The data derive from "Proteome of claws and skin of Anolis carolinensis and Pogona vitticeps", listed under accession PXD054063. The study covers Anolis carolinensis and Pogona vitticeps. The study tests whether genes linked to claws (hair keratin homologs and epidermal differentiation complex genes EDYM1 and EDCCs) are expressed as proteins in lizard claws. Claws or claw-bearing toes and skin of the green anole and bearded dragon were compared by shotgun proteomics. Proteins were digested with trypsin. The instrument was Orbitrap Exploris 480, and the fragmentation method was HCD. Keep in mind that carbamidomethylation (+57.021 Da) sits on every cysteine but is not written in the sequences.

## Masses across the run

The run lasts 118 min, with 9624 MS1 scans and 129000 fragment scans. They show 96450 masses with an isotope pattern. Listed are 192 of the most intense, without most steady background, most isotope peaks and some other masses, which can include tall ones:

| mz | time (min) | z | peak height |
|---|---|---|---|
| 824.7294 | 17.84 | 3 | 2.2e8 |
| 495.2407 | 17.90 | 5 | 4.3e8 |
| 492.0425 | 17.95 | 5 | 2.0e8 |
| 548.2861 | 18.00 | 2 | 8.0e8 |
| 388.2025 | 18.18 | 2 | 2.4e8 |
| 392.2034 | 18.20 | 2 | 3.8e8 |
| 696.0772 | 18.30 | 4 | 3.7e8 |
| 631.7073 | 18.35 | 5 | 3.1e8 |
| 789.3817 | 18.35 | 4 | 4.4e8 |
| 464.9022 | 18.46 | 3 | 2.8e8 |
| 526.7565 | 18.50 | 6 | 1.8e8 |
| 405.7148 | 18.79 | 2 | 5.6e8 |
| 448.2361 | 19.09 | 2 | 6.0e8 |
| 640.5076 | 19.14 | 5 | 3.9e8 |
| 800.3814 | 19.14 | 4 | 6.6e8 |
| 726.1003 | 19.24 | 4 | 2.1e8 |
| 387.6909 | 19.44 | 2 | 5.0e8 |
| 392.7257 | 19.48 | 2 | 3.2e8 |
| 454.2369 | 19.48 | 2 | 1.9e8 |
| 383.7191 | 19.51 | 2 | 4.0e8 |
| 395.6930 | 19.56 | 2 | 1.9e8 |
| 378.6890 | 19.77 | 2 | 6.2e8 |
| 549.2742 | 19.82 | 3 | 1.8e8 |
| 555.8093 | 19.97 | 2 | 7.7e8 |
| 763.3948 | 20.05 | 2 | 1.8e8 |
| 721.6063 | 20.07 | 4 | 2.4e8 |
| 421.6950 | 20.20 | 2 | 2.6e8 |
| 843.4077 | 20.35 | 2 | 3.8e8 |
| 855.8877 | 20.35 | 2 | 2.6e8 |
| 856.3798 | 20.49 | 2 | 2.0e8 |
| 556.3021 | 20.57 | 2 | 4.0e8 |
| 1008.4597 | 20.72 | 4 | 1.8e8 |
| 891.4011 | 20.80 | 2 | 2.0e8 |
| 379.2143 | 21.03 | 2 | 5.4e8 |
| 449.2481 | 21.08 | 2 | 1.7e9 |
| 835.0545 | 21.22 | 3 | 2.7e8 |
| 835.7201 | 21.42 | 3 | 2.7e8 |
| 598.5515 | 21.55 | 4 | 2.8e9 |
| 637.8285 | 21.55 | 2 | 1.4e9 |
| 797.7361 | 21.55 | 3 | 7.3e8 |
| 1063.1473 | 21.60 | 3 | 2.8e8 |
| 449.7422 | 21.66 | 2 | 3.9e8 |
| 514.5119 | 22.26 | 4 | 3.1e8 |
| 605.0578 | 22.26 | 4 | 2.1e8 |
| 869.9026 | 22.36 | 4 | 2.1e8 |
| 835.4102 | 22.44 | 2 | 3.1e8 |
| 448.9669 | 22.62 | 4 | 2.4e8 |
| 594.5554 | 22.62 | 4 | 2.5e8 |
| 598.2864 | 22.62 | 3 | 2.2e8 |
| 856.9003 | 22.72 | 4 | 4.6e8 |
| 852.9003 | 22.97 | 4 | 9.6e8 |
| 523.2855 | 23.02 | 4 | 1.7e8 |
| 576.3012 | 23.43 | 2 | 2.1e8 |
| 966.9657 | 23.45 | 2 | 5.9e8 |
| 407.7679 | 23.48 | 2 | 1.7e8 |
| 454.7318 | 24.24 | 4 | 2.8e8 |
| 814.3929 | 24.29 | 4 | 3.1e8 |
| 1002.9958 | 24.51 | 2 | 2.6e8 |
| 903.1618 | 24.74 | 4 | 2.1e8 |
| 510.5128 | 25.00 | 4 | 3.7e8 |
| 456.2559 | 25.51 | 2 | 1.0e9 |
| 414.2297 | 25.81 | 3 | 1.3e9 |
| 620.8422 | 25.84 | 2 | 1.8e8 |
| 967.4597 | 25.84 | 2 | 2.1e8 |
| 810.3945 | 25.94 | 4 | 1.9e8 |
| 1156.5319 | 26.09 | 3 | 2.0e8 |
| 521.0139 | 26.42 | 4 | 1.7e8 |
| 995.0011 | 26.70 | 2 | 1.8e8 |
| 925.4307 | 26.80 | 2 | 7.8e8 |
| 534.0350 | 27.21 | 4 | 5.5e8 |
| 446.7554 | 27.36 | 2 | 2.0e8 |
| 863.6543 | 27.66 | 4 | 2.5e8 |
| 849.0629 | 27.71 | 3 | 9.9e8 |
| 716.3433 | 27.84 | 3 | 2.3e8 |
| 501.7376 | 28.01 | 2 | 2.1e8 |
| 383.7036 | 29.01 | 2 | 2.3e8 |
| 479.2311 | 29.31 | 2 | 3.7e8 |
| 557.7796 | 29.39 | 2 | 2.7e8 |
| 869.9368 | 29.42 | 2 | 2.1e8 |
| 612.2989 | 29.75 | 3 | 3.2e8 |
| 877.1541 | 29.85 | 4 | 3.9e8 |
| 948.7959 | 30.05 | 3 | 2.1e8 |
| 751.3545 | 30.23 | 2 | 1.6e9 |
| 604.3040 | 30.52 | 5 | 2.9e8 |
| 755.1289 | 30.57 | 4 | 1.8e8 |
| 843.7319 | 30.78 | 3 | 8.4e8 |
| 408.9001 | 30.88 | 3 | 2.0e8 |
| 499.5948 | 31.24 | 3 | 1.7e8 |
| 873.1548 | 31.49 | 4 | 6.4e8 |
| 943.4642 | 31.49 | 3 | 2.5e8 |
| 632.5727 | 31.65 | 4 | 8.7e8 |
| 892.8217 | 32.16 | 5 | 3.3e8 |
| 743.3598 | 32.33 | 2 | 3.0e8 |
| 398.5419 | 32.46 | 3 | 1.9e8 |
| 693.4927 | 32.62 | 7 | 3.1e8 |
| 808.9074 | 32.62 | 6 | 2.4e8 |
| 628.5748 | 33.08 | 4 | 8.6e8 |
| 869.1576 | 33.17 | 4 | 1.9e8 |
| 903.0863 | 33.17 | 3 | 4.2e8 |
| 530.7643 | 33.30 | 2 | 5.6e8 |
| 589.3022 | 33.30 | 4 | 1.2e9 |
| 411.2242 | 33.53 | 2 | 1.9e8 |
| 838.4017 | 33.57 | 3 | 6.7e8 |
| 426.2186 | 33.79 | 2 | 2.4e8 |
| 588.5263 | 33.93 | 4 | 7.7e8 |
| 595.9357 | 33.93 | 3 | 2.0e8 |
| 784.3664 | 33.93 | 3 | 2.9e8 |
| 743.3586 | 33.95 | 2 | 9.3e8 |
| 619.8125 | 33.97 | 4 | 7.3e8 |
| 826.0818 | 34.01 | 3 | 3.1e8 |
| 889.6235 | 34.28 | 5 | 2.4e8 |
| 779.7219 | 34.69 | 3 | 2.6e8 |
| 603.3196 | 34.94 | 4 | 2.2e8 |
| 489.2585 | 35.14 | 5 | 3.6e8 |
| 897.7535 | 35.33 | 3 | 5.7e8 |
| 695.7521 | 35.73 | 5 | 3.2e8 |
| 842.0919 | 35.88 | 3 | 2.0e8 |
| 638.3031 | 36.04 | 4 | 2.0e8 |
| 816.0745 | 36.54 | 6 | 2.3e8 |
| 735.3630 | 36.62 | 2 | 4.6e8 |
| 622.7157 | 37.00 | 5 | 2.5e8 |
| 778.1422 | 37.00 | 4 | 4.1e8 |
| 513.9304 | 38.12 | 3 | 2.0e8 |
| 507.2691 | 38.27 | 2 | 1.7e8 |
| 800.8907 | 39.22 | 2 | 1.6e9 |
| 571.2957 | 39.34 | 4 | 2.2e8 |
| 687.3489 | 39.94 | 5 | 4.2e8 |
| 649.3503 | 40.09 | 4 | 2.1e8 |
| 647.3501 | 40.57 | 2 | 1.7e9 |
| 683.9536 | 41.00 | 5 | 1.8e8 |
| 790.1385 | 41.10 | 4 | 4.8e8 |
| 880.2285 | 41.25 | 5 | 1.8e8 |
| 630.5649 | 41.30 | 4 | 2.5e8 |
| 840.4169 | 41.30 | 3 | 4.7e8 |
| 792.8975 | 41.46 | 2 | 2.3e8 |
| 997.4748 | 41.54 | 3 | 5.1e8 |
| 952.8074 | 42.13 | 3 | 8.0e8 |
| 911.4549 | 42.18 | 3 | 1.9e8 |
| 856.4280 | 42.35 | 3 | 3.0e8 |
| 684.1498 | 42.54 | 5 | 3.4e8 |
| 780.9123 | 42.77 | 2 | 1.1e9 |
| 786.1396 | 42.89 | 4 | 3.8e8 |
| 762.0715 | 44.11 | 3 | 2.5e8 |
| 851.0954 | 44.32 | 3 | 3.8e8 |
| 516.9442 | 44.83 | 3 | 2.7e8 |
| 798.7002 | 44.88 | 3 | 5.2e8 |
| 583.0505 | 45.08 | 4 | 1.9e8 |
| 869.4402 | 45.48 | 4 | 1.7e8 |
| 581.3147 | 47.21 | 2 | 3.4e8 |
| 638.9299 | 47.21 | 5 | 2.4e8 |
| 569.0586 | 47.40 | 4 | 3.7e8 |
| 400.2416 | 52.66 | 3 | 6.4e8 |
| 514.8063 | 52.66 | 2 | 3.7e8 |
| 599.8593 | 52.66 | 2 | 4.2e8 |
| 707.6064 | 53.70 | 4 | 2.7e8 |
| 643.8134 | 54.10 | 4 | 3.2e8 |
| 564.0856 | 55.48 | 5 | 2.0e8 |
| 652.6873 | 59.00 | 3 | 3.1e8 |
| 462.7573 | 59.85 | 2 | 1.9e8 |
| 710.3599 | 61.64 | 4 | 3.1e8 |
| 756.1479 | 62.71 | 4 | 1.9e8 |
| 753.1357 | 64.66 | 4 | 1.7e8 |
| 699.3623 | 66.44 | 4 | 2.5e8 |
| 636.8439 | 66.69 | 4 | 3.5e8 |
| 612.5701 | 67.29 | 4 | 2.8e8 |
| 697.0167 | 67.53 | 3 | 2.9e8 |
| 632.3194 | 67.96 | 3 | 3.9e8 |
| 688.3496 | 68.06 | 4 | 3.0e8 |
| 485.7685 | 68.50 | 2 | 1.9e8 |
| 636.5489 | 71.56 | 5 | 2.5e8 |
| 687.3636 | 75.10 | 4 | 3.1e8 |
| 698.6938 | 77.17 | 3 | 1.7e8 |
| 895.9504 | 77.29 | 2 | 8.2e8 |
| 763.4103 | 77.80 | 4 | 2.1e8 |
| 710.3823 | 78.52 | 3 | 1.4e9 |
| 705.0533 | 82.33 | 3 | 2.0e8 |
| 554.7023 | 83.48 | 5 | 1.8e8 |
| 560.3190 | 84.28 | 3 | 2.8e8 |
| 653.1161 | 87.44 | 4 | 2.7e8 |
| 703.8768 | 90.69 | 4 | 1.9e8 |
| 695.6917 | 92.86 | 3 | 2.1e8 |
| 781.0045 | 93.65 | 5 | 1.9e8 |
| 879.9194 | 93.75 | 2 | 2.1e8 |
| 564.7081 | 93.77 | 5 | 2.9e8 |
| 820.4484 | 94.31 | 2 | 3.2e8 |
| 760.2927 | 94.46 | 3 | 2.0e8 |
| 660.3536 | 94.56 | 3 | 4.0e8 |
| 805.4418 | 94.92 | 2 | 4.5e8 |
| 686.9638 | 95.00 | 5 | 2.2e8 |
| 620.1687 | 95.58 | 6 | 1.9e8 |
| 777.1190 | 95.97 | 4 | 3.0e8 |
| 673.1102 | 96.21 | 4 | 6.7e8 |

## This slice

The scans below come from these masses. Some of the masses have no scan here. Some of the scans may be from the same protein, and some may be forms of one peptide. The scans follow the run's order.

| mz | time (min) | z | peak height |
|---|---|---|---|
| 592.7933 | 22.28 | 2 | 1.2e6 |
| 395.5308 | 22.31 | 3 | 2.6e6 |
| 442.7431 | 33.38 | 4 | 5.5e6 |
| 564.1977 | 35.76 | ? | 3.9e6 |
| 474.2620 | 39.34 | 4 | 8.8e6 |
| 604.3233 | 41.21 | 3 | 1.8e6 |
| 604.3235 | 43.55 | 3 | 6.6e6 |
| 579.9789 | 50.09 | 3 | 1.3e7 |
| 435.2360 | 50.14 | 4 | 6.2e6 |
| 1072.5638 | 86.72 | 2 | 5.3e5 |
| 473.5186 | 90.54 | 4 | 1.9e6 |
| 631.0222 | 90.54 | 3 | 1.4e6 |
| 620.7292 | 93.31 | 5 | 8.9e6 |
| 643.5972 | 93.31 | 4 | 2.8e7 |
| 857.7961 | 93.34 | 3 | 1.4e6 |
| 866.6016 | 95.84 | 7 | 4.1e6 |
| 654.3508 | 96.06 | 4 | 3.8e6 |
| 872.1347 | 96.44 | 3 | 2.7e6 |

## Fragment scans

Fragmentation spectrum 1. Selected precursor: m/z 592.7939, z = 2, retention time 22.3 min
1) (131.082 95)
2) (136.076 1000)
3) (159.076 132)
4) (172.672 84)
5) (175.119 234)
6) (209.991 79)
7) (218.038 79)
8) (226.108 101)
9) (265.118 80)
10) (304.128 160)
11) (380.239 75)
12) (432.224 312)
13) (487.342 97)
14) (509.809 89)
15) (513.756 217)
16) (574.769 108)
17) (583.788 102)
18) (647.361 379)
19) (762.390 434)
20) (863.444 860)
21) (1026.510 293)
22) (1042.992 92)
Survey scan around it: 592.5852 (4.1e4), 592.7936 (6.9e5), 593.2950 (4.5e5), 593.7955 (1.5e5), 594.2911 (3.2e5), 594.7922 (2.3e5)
Ranked matches: {"GTYTDCAIKR": "confident"}
From: Collagen alpha-1(VI) chain (LOC110091157, A0A6J0VGY4)
Annotated peaks:
a2	131.08
immonium Y	136.08
b2	159.08
y1	175.12
internal-TY	265.12
b3-H2O	304.13
y7 2+	432.22
y4	487.34
y8 2+	513.76
prec-H2O 2+	583.79
y5	647.36
y6	762.39
y7	863.44
y8	1026.51

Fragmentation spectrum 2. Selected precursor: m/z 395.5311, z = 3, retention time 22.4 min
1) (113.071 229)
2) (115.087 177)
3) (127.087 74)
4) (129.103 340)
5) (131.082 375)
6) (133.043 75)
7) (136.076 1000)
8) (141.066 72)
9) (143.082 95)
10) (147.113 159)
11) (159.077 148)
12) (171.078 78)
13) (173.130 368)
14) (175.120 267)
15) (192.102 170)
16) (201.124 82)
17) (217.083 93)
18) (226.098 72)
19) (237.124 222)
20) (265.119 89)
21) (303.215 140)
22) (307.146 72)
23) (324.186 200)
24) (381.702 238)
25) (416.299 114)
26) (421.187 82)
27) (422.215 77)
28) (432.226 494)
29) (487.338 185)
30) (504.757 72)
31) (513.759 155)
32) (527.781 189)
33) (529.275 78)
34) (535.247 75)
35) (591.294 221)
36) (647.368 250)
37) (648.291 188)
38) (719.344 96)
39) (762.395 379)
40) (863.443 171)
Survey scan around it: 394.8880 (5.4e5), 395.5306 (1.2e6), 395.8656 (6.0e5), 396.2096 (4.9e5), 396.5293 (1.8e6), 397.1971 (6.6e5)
Same neutral mass as scan 1, in a different charge state and at about the same time. The peaks in common include that scan's b2, y1, y4, y5, y6, y7, y7 2+ and y8 2+.
Ranked matches: {"GTYTDCAIKR": "confident"}
From: Collagen alpha-1(VI) chain (LOC110091157, A0A6J0VGY4)
Annotated peaks:
a2	131.08
immonium C(cam)	133.04
immonium Y	136.08
b2-H2O	141.07
b2	159.08
y1	175.12
internal-TD	217.08
internal-TY-CO	237.12
internal-TY	265.12
y2	303.22
y5 2+	324.19
y6 2+	381.70
y3	416.30
y7 2+	432.23
y4	487.34
y8-H2O 2+	504.76
y8 2+	513.76
y5	647.37
y6	762.40
y7	863.44

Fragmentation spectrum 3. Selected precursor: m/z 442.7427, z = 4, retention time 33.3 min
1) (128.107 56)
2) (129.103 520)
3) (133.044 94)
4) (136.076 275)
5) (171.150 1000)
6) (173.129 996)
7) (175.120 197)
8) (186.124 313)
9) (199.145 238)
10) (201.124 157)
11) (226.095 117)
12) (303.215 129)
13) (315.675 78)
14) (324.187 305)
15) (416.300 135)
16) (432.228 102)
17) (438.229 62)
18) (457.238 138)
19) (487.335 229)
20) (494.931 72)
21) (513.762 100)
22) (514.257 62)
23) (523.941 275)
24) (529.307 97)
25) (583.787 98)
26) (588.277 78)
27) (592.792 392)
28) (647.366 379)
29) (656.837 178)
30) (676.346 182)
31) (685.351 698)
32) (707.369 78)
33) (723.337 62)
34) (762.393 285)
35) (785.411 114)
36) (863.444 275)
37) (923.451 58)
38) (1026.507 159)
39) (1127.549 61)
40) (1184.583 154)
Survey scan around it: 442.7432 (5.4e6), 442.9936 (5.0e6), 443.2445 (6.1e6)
Compared with scan 1, the neutral mass is about 583.37 Da heavier. Shared peaks include scan 1's y1, y4, y5, y6, y7, y7 2+, y8 and y8 2+.
Ranked matches: {"VVSIGKGTYTDCAIKR": "confident"}
From: Collagen alpha-1(VI) chain (LOC110091157, A0A6J0VGY4)
Annotated peaks:
immonium C(cam)	133.04
immonium Y	136.08
a2	171.15
internal-SI-CO	173.13
y1	175.12
internal-GK	186.12
b2	199.15
internal-SI	201.12
y2	303.22
y5-NH3 2+	315.68
y5 2+	324.19
y3	416.30
y7 2+	432.23
y11 3+	438.23
y12 3+	457.24
y4	487.34
y13 3+	494.93
y8 2+	513.76
y14 3+	523.94
y10-H2O 2+	583.79
y10 2+	592.79
y5	647.37
y11 2+	656.84
y12-H2O 2+	676.35
y12 2+	685.35
y6	762.39
y14 2+	785.41
y7	863.44
y8	1026.51
y9	1127.55
y10	1184.58

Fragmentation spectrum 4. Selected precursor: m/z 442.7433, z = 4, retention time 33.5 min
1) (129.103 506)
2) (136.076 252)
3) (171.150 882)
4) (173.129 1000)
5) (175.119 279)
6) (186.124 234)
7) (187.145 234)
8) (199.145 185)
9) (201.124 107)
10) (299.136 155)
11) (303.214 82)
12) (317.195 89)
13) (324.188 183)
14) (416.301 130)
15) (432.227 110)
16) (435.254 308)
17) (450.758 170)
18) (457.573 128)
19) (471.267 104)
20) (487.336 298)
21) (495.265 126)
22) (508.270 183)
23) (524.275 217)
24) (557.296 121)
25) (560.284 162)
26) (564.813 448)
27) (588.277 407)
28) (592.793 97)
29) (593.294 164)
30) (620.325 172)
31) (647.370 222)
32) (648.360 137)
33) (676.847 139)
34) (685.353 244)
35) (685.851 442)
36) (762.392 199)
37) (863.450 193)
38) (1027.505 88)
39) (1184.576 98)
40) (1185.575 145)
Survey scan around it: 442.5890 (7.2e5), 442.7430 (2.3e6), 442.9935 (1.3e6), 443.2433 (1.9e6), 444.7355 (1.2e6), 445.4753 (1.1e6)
Same precursor as scan 3 and at about the same time. Recurring here: that scan's y5, y5 2+, y6, y7, y7 2+, y10, y10 2+ and y12 2+.
Ranked matches: {"VVSIGKGTYTDCAIKR": "confident"}
From: Collagen alpha-1(VI) chain (LOC110091157, A0A6J0VGY4)
Annotated peaks:
immonium Y	136.08
a2	171.15
y1	175.12
b2	199.15
y2	303.21
y5 2+	324.19
y3	416.30
y7 2+	432.23
y4	487.34
b10-NH3 2+	495.27
y10 2+	592.79
y5	647.37
y12-NH3 2+	676.85
y12 2+	685.35
y6	762.39
y7	863.45
y10	1184.58

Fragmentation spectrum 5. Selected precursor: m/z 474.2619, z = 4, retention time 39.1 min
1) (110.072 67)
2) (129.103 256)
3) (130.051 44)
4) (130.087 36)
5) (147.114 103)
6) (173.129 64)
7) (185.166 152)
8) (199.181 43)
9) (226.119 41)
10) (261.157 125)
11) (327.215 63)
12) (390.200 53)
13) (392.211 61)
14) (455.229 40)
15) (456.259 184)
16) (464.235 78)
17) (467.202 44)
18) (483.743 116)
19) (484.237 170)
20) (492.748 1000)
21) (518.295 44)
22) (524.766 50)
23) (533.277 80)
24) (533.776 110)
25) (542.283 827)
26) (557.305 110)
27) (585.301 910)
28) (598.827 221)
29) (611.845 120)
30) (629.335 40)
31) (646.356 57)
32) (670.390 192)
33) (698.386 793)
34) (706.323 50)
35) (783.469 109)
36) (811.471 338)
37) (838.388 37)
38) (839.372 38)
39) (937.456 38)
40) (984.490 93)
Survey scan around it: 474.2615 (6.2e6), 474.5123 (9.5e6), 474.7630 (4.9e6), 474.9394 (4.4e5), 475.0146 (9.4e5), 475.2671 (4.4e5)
Ranked matches: {"RGIEELLVGGSHQKENK": "confident"}
From: Collagen alpha-1(VI) chain (LOC110091157, A0A6J0VGY4)
Annotated peaks:
immonium H	110.07
y1-H2O	129.10
y1-NH3	130.09
y1	147.11
y2	261.16
b3	327.22
y3	390.20
y6 2+	392.21
y8-H2O 2+	455.23
b4	456.26
y8 2+	464.24
y9-H2O 2+	483.74
y9-NH3 2+	484.24
y9 2+	492.75
y4	518.30
y10-H2O 2+	533.28
y10 2+	542.28
a5	557.31
b5	585.30
y11 2+	598.83
y5	646.36
a6	670.39
b6	698.39
b7	811.47
y9	984.49

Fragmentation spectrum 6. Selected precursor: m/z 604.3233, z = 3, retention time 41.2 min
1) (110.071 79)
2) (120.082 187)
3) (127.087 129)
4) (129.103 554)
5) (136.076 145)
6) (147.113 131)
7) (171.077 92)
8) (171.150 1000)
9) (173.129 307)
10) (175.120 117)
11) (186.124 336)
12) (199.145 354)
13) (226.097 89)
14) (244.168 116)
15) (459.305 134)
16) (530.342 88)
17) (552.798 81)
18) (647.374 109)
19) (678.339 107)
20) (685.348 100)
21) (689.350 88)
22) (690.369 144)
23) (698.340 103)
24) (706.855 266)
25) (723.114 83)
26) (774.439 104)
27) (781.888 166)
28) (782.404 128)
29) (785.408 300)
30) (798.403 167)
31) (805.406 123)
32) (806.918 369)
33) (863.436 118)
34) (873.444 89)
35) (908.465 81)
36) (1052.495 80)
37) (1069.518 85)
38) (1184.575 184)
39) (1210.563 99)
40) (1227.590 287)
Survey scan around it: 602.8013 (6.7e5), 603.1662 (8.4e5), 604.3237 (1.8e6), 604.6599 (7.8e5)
Ranked matches: not identified

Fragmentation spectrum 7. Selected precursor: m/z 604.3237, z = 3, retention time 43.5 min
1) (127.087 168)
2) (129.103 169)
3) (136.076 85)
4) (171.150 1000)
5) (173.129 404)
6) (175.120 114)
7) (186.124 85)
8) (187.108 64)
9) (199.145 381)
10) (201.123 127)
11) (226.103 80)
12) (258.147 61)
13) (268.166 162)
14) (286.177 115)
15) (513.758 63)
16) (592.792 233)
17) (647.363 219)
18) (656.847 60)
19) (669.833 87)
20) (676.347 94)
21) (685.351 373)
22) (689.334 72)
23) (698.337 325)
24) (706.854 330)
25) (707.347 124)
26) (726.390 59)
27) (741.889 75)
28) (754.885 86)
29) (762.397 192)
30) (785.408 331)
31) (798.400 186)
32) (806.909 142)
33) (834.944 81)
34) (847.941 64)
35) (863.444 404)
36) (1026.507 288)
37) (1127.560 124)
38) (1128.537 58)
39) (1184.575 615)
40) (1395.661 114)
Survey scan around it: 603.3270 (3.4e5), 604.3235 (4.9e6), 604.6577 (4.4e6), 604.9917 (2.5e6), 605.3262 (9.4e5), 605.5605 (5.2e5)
Against scan 4, the neutral mass is about 43.01 Da heavier. Shared peaks include scan 4's b2, y1, y5, y6, y7, y10 and y10 2+. Shifted by that mass, divided by the ion's charge: scan 4's y12 2+ to 706.85.
Ranked matches: {"VVSIGK[+43.0058]GTYTDCAIKR": "likely"}
From: Collagen alpha-1(VI) chain (LOC110091157, A0A6J0VGY4), if the peptide is right
Annotated peaks:
immonium Y	136.08
a2	171.15
internal-SI-CO	173.13
y1	175.12
internal-VS	187.11
b2	199.15
internal-SI	201.12
internal-SIG	258.15
b3-H2O	268.17
b3	286.18
y8 2+	513.76
y10 2+	592.79
y5	647.36
y11-NH3 2+	669.83
b13-H2O 2+	689.33
b13 2+	698.34
y12 2+	706.85
y6	762.40
y14-NH3 2+	798.40
y14 2+	806.91
y15-NH3 2+	847.94
y7	863.44
y8	1026.51
y9	1127.56
y10	1184.58
b13	1395.66

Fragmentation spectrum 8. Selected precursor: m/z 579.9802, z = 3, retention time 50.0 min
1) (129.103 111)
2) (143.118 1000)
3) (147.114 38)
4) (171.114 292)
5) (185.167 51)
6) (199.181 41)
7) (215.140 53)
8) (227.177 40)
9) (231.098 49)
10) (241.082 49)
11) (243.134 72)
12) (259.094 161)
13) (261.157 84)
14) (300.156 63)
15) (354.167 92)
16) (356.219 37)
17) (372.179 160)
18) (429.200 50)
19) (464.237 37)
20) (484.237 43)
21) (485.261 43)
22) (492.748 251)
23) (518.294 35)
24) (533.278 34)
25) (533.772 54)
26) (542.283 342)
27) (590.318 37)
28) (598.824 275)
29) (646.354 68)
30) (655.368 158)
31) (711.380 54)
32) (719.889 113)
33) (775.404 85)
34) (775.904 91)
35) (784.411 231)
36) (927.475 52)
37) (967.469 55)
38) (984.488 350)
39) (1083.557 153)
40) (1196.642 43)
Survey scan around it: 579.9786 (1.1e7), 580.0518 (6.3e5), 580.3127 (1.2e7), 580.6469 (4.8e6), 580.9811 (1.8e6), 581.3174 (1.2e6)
Compared with scan 5, this peptide measures about 156.10 Da lighter. The peaks in common include that scan's y1, y2, y4, y5, y8 2+, y9, y9 2+ and y11 2+. Moved by the same mass: that scan's b3 to 171.11 (b2 here), b4 to 300.16 (b3 here), b5 to 429.20 (b4 here), b6 to 542.28 (b5 here), b7 to 655.37 (b6 here).
Ranked matches: {"GIEELLVGGSHQKENK": "confident"}
From: Collagen alpha-1(VI) chain (LOC110091157, A0A6J0VGY4)
Annotated peaks:
y1-H2O	129.10
a2	143.12
y1	147.11
b2	171.11
internal-LL-CO	199.18
internal-IE-CO	215.14
internal-LL	227.18
internal-EE-CO	231.10
internal-EE-H2O	241.08
internal-IE	243.13
internal-EE	259.09
y2	261.16
b3	300.16
internal-IEE-H2O	354.17
internal-ELL	356.22
internal-IEE	372.18
b4	429.20
y8 2+	464.24
y9-NH3 2+	484.24
internal-IEEL	485.26
y9 2+	492.75
y4	518.29
y10-H2O 2+	533.28
y10-NH3 2+	533.77
b5	542.28
y11-NH3 2+	590.32
y11 2+	598.82
y5	646.35
b6	655.37
y13-NH3 2+	711.38
y13 2+	719.89
y14-H2O 2+	775.40
y14-NH3 2+	775.90
y14 2+	784.41
y8	927.48
y9-NH3	967.47
y9	984.49
y10	1083.56
y11	1196.64

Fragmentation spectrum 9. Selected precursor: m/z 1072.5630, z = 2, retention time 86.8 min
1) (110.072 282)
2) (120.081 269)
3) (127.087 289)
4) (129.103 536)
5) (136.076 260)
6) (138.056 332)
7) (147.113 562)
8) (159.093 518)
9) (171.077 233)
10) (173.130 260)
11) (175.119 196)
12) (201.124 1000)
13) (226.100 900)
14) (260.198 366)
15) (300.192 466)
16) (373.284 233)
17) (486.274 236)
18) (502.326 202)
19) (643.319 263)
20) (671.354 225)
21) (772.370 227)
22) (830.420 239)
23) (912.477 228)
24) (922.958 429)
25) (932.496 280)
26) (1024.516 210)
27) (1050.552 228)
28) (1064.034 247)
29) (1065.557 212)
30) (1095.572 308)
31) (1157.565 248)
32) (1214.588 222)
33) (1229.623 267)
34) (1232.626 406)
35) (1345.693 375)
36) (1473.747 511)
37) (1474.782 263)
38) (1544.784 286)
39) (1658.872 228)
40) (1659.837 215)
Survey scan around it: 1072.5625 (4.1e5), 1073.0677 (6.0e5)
Ranked matches: {"SLVWNAGALHYSDEVELIK": "confident"}
From: Collagen alpha-1(VI) chain (LOC110091157, A0A6J0VGY4)
Annotated peaks:
immonium H	110.07
y1-H2O	129.10
immonium Y	136.08
y1	147.11
immonium W	159.09
a2	173.13
b2	201.12
y2	260.20
b3	300.19
y3	373.28
b4	486.27
y4	502.33
b6	671.35
b14 2+	772.37
b9	912.48
y16 2+	922.96
y8	932.50
prec-NH3 2+	1064.03
y9	1095.57
y10-H2O	1214.59
y10	1232.63
y11	1345.69
y13	1473.75
y14	1544.78
y15	1658.87

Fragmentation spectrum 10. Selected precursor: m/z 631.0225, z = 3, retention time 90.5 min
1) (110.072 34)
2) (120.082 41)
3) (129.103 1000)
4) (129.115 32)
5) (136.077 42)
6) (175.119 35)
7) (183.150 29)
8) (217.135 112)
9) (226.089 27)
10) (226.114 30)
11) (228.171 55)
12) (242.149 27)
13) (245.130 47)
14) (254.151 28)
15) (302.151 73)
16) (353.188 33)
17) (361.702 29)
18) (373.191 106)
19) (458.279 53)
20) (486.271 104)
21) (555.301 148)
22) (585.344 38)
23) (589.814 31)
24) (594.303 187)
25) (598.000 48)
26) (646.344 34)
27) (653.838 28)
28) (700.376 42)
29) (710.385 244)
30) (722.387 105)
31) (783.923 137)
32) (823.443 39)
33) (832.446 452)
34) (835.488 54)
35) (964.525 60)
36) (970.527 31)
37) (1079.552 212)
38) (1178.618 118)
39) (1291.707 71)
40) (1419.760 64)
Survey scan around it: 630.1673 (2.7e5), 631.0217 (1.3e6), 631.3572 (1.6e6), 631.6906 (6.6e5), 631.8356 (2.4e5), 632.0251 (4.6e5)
Ranked matches: {"VKPFGALVDEIKGFTNR": "confident"}
From: Collagen alpha-1(VI) chain (LOC110091157, A0A6J0VGY4)
Annotated peaks:
immonium F	120.08
immonium R	129.12
y1	175.12
internal-PF-CO	217.14
b2	228.17
internal-GAL	242.15
internal-PF	245.13
internal-PFG	302.15
y6-NH3 2+	353.19
y6 2+	361.70
internal-PFGA	373.19
internal-PFGAL	486.27
y15 3+	555.30
internal-PFGALV	585.34
y10 2+	589.81
y5	594.30
y16 3+	598.00
y13 2+	710.39
y14 2+	783.92
y15-H2O 2+	823.44
y15 2+	832.45
y7	835.49
y8	964.53
y9	1079.55
y10	1178.62
y11	1291.71
y13	1419.76

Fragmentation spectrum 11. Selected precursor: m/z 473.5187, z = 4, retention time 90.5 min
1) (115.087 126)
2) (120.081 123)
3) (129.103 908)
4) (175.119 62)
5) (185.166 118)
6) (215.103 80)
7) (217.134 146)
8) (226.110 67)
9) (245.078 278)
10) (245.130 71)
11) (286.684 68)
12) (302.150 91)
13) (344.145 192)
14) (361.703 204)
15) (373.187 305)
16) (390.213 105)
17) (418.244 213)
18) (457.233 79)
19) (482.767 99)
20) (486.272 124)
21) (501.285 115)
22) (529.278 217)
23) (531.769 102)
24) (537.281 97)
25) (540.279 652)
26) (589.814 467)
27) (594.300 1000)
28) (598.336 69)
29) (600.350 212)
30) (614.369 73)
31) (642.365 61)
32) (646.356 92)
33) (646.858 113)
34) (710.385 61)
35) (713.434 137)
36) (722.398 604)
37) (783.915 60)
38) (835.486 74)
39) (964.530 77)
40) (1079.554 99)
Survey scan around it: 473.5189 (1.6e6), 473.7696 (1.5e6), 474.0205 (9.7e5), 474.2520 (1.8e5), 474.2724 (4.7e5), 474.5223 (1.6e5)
Same neutral mass as scan 10, at another charge and at about the same time. Shared peaks include scan 10's y5, y6 2+, y7, y8, y9, y10 2+, y13 2+ and y14 2+.
Ranked matches: {"VKPFGALVDEIKGFTNR": "confident"}
From: Collagen alpha-1(VI) chain (LOC110091157, A0A6J0VGY4)
Annotated peaks:
immonium F	120.08
y1	175.12
internal-VD	215.10
internal-PF-CO	217.13
internal-DE	245.08
internal-PF	245.13
internal-PFG	302.15
internal-VDE	344.15
y6 2+	361.70
y3-NH3	373.19
y3	390.21
y7 2+	418.24
internal-LVDE	457.23
y8 2+	482.77
internal-PFGAL	486.27
b14 3+	501.29
y9-NH3 2+	531.77
y4	537.28
y9 2+	540.28
y10 2+	589.81
y5	594.30
b6	600.35
y11 2+	646.36
y11 2+ iso1	646.86
y13 2+	710.39
b7	713.43
y6	722.40
y14 2+	783.92
y7	835.49
y8	964.53
y9	1079.55

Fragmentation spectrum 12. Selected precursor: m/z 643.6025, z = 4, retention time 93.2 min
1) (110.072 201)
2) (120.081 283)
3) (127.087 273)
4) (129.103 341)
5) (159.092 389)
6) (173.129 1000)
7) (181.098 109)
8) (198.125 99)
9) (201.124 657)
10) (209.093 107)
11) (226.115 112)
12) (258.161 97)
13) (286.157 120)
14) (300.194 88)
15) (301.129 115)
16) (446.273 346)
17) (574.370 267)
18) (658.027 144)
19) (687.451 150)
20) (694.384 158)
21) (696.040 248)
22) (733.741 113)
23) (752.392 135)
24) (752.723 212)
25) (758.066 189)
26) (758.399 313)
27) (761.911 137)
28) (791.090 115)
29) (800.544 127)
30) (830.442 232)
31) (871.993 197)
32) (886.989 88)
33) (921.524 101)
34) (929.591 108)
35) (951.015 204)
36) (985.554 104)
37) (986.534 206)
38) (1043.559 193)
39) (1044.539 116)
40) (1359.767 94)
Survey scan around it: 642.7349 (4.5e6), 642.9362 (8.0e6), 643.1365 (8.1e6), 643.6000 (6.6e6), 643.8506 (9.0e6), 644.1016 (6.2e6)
Relative to scan 9, this peptide measures about 427.27 Da heavier. Shared peaks include scan 9's b2 and b3. Moved by the same mass: scan 9's y1 to 574.37 (y5 here), y2 to 687.45 (y6 here), y3 to 800.54 (y7 here), y4 to 929.59 (y8 here), y8 to 1359.77 (y12 here).
Ranked matches: {"SLVWNAGALHYSDEVELIKGLTR": "probable"}
From: Collagen alpha-1(VI) chain (LOC110091157, A0A6J0VGY4)
Annotated peaks:
immonium H	110.07
immonium W	159.09
a2	173.13
b2	201.12
y2-H2O	258.16
internal-VW	286.16
b3	300.19
internal-WN	301.13
y4	446.27
y5	574.37
y18 3+	658.03
y6	687.45
y19 3+	696.04
y20 3+	758.07
y20 3+ iso1	758.40
y13 2+	761.91
y21 3+	791.09
y7	800.54
y14 2+	830.44
y15 2+	886.99
y8	929.59
y17 2+	951.02
y18 2+	986.53
y19 2+	1043.56
y12	1359.77

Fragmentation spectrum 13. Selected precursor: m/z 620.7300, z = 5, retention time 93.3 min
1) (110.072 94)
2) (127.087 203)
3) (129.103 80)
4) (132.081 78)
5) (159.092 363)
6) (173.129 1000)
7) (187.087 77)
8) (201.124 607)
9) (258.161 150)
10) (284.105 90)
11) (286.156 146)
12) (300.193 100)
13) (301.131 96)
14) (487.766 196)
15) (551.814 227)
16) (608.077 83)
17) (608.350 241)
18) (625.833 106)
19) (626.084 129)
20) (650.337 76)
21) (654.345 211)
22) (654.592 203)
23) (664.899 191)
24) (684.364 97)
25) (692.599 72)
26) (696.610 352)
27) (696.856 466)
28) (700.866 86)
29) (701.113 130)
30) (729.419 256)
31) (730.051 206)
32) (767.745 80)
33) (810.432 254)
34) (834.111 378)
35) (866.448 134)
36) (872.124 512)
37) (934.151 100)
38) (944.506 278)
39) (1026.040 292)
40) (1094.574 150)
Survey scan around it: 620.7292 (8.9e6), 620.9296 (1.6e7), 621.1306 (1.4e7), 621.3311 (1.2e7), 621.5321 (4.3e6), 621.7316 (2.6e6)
Against scan 12, the neutral mass is about 528.23 Da heavier. The peaks in common include scan 12's b2 and b3. Moved by the same mass, divided by the ion's charge: that scan's y13 2+ to 1026.04 (y18 2+ here), y14 2+ to 1094.57 (y19 2+ here), y18 3+ to 834.11 (y23 3+ here), y19 3+ to 872.12 (y24 3+ here), y20 3+ to 934.15 (y25 3+ here).
Ranked matches: {"SLVWNAGALHYSDEVELIKGLTRMPSGR": "confident"}
From: Collagen alpha-1(VI) chain (LOC110091157, A0A6J0VGY4)
Annotated peaks:
immonium H	110.07
immonium W	159.09
a2	173.13
b2	201.12
internal-VW-CO	258.16
internal-VW	286.16
b3	300.19
internal-WN	301.13
y9 2+	487.77
y10 2+	551.81
y11 2+	608.35
b12 2+	650.34
y12 2+	664.90
y18 3+	684.36
y13 2+	729.42
y19 3+	730.05
y20 3+	767.75
y22 3+	810.43
y23 3+	834.11
y24 3+	872.12
y25 3+	934.15
y17 2+	944.51
y18 2+	1026.04
y19 2+	1094.57

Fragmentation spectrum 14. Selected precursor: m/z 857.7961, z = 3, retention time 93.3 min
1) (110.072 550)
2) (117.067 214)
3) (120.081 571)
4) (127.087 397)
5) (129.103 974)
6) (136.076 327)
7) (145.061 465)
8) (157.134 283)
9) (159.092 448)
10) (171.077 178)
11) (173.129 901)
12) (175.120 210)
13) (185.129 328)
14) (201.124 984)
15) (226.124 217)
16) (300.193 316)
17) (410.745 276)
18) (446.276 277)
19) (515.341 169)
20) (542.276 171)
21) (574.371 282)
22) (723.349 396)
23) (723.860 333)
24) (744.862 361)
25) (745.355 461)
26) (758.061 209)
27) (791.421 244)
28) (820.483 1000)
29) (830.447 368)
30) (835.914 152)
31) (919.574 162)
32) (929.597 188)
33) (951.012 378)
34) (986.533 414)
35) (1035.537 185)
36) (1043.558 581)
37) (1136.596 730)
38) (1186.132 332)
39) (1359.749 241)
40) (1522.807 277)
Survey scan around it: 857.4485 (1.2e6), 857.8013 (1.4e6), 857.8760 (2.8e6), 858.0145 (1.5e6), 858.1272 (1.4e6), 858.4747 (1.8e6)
Same neutral mass as scan 12, in a different charge state and at about the same time. Shared peaks include scan 12's y5, y8, y12, y14 2+, y17 2+, y18 2+, y19 2+ and y20 3+.
Ranked matches: {"SLVWNAGALHYSDEVELIKGLTR": "confident"}
From: Collagen alpha-1(VI) chain (LOC110091157, A0A6J0VGY4)
Annotated peaks:
immonium H	110.07
immonium Y	136.08
internal-AL-CO	157.13
immonium W	159.09
a2	173.13
y1	175.12
internal-AL	185.13
b2	201.12
b3	300.19
y4	446.28
y5	574.37
y20 3+	758.06
y14 2+	830.45
y8	929.60
y17 2+	951.01
y18 2+	986.53
y19 2+	1043.56
y20 2+	1136.60
y21 2+	1186.13
y12	1359.75
y13	1522.81

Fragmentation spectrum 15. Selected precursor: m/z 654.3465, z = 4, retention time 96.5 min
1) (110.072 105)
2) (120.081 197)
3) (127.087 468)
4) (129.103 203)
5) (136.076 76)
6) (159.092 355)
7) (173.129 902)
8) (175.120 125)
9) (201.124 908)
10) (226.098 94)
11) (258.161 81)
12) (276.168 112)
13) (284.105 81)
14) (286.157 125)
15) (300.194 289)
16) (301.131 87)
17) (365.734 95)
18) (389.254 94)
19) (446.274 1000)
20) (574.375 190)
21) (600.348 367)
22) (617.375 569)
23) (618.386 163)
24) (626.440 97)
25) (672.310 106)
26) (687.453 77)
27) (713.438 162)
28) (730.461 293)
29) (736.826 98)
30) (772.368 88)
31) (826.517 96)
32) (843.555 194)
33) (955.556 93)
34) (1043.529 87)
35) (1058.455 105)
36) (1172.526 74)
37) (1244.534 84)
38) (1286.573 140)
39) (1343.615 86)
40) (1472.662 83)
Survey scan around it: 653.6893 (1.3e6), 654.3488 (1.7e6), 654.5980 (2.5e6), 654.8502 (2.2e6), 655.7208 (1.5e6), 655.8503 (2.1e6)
Ranked matches: {"SLVWNAGALHYSDEVELIK[+43.0058]GLTR": "possible"}
From: Collagen alpha-1(VI) chain (LOC110091157, A0A6J0VGY4), if the peptide is right
Annotated peaks:
immonium H	110.07
immonium Y	136.08
immonium W	159.09
a2	173.13
y1	175.12
b2	201.12
internal-VW-CO	258.16
y2	276.17
internal-VW	286.16
b3	300.19
internal-WN	301.13
y6 2+	365.73
y3	389.25
y4	446.27
y5-NH3	600.35
y5	617.38
y6-NH3	713.44
y6	730.46
b14 2+	772.37
y7-NH3	826.52
y8-NH3	955.56

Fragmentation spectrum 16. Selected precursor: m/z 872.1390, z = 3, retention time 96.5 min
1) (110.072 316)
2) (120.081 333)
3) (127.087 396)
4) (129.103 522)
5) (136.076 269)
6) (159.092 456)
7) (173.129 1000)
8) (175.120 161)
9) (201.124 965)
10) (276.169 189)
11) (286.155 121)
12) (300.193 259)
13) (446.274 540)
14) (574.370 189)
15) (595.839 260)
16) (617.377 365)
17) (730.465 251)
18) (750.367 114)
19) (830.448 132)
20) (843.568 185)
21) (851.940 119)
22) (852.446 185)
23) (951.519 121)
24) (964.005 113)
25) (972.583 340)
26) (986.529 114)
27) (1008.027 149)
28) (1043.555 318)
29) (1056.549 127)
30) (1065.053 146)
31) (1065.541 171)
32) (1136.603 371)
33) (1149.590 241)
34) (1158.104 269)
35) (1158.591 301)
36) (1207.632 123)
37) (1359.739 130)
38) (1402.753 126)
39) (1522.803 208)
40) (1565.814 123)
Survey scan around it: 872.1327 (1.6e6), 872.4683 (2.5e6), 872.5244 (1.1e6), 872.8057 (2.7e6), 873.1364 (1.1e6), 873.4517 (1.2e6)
Relative to scan 12, the neutral mass is about 43.01 Da heavier. Shared peaks include that scan's b2, b3 and y4. Moved by the same mass, divided by the ion's charge: scan 12's y5 to 617.38, y6 to 730.47, y8 to 972.58, y12 to 1402.75, y14 2+ to 851.94.
Ranked matches: {"SLVWNAGALHYSDEVELIK[+43.0058]GLTR": "probable"}
From: Collagen alpha-1(VI) chain (LOC110091157, A0A6J0VGY4)
Annotated peaks:
immonium H	110.07
immonium Y	136.08
immonium W	159.09
a2	173.13
y1	175.12
b2	201.12
y2	276.17
internal-VW	286.16
b3	300.19
y4	446.27
y5	617.38
y6	730.47
y14 2+	851.94
y14 2+ iso1	852.45
y17-NH3 2+	964.01
y8	972.58
y18 2+	1008.03
y19-NH3 2+	1056.55
y19 2+	1065.05
y20-NH3 2+	1149.59
y20 2+	1158.10
y21 2+	1207.63
y12	1402.75
y13	1565.81

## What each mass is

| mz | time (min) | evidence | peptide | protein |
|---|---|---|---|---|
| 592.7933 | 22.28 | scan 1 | GTYTDCAIKR | Collagen alpha-1(VI) chain (A0A6J0VGY4) |
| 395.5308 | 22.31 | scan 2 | GTYTDCAIKR | Collagen alpha-1(VI) chain (A0A6J0VGY4) |
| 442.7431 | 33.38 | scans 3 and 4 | VVSIGKGTYTDCAIKR | Collagen alpha-1(VI) chain (A0A6J0VGY4) |
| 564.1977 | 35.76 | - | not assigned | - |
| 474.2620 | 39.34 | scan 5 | RGIEELLVGGSHQKENK | Collagen alpha-1(VI) chain (A0A6J0VGY4) |
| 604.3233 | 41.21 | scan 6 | not assigned | - |
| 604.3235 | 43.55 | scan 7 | VVSIGK[+43.0058]GTYTDCAIKR (uncertain) | Collagen alpha-1(VI) chain (A0A6J0VGY4), if the peptide is right |
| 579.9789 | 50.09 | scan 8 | GIEELLVGGSHQKENK | Collagen alpha-1(VI) chain (A0A6J0VGY4) |
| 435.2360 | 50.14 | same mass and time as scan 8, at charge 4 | GIEELLVGGSHQKENK | Collagen alpha-1(VI) chain (A0A6J0VGY4) |
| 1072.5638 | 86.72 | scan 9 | SLVWNAGALHYSDEVELIK | Collagen alpha-1(VI) chain (A0A6J0VGY4) |
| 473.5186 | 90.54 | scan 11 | VKPFGALVDEIKGFTNR | Collagen alpha-1(VI) chain (A0A6J0VGY4) |
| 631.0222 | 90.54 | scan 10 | VKPFGALVDEIKGFTNR | Collagen alpha-1(VI) chain (A0A6J0VGY4) |
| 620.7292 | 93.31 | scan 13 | SLVWNAGALHYSDEVELIKGLTRMPSGR | Collagen alpha-1(VI) chain (A0A6J0VGY4) |
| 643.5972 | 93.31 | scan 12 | SLVWNAGALHYSDEVELIKGLTR | Collagen alpha-1(VI) chain (A0A6J0VGY4) |
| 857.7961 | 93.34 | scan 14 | SLVWNAGALHYSDEVELIKGLTR | Collagen alpha-1(VI) chain (A0A6J0VGY4) |
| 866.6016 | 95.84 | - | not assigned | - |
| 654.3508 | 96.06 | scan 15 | SLVWNAGALHYSDEVELIK[+43.0058]GLTR (only a guess) | Collagen alpha-1(VI) chain (A0A6J0VGY4), if the peptide is right |
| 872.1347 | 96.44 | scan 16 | SLVWNAGALHYSDEVELIK[+43.0058]GLTR | Collagen alpha-1(VI) chain (A0A6J0VGY4) |

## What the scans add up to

- Scans 1, 2, 3, 4, 5, 8, 9, 10, 11, 12, 13, 14 and 16: 8 peptides of Collagen alpha-1(VI) chain (LOC110091157, A0A6J0VGY4). These scans cover residues 56-72, 87-114 and 124-155 of its 1017 residues. Scans 7 and 15 may belong here too.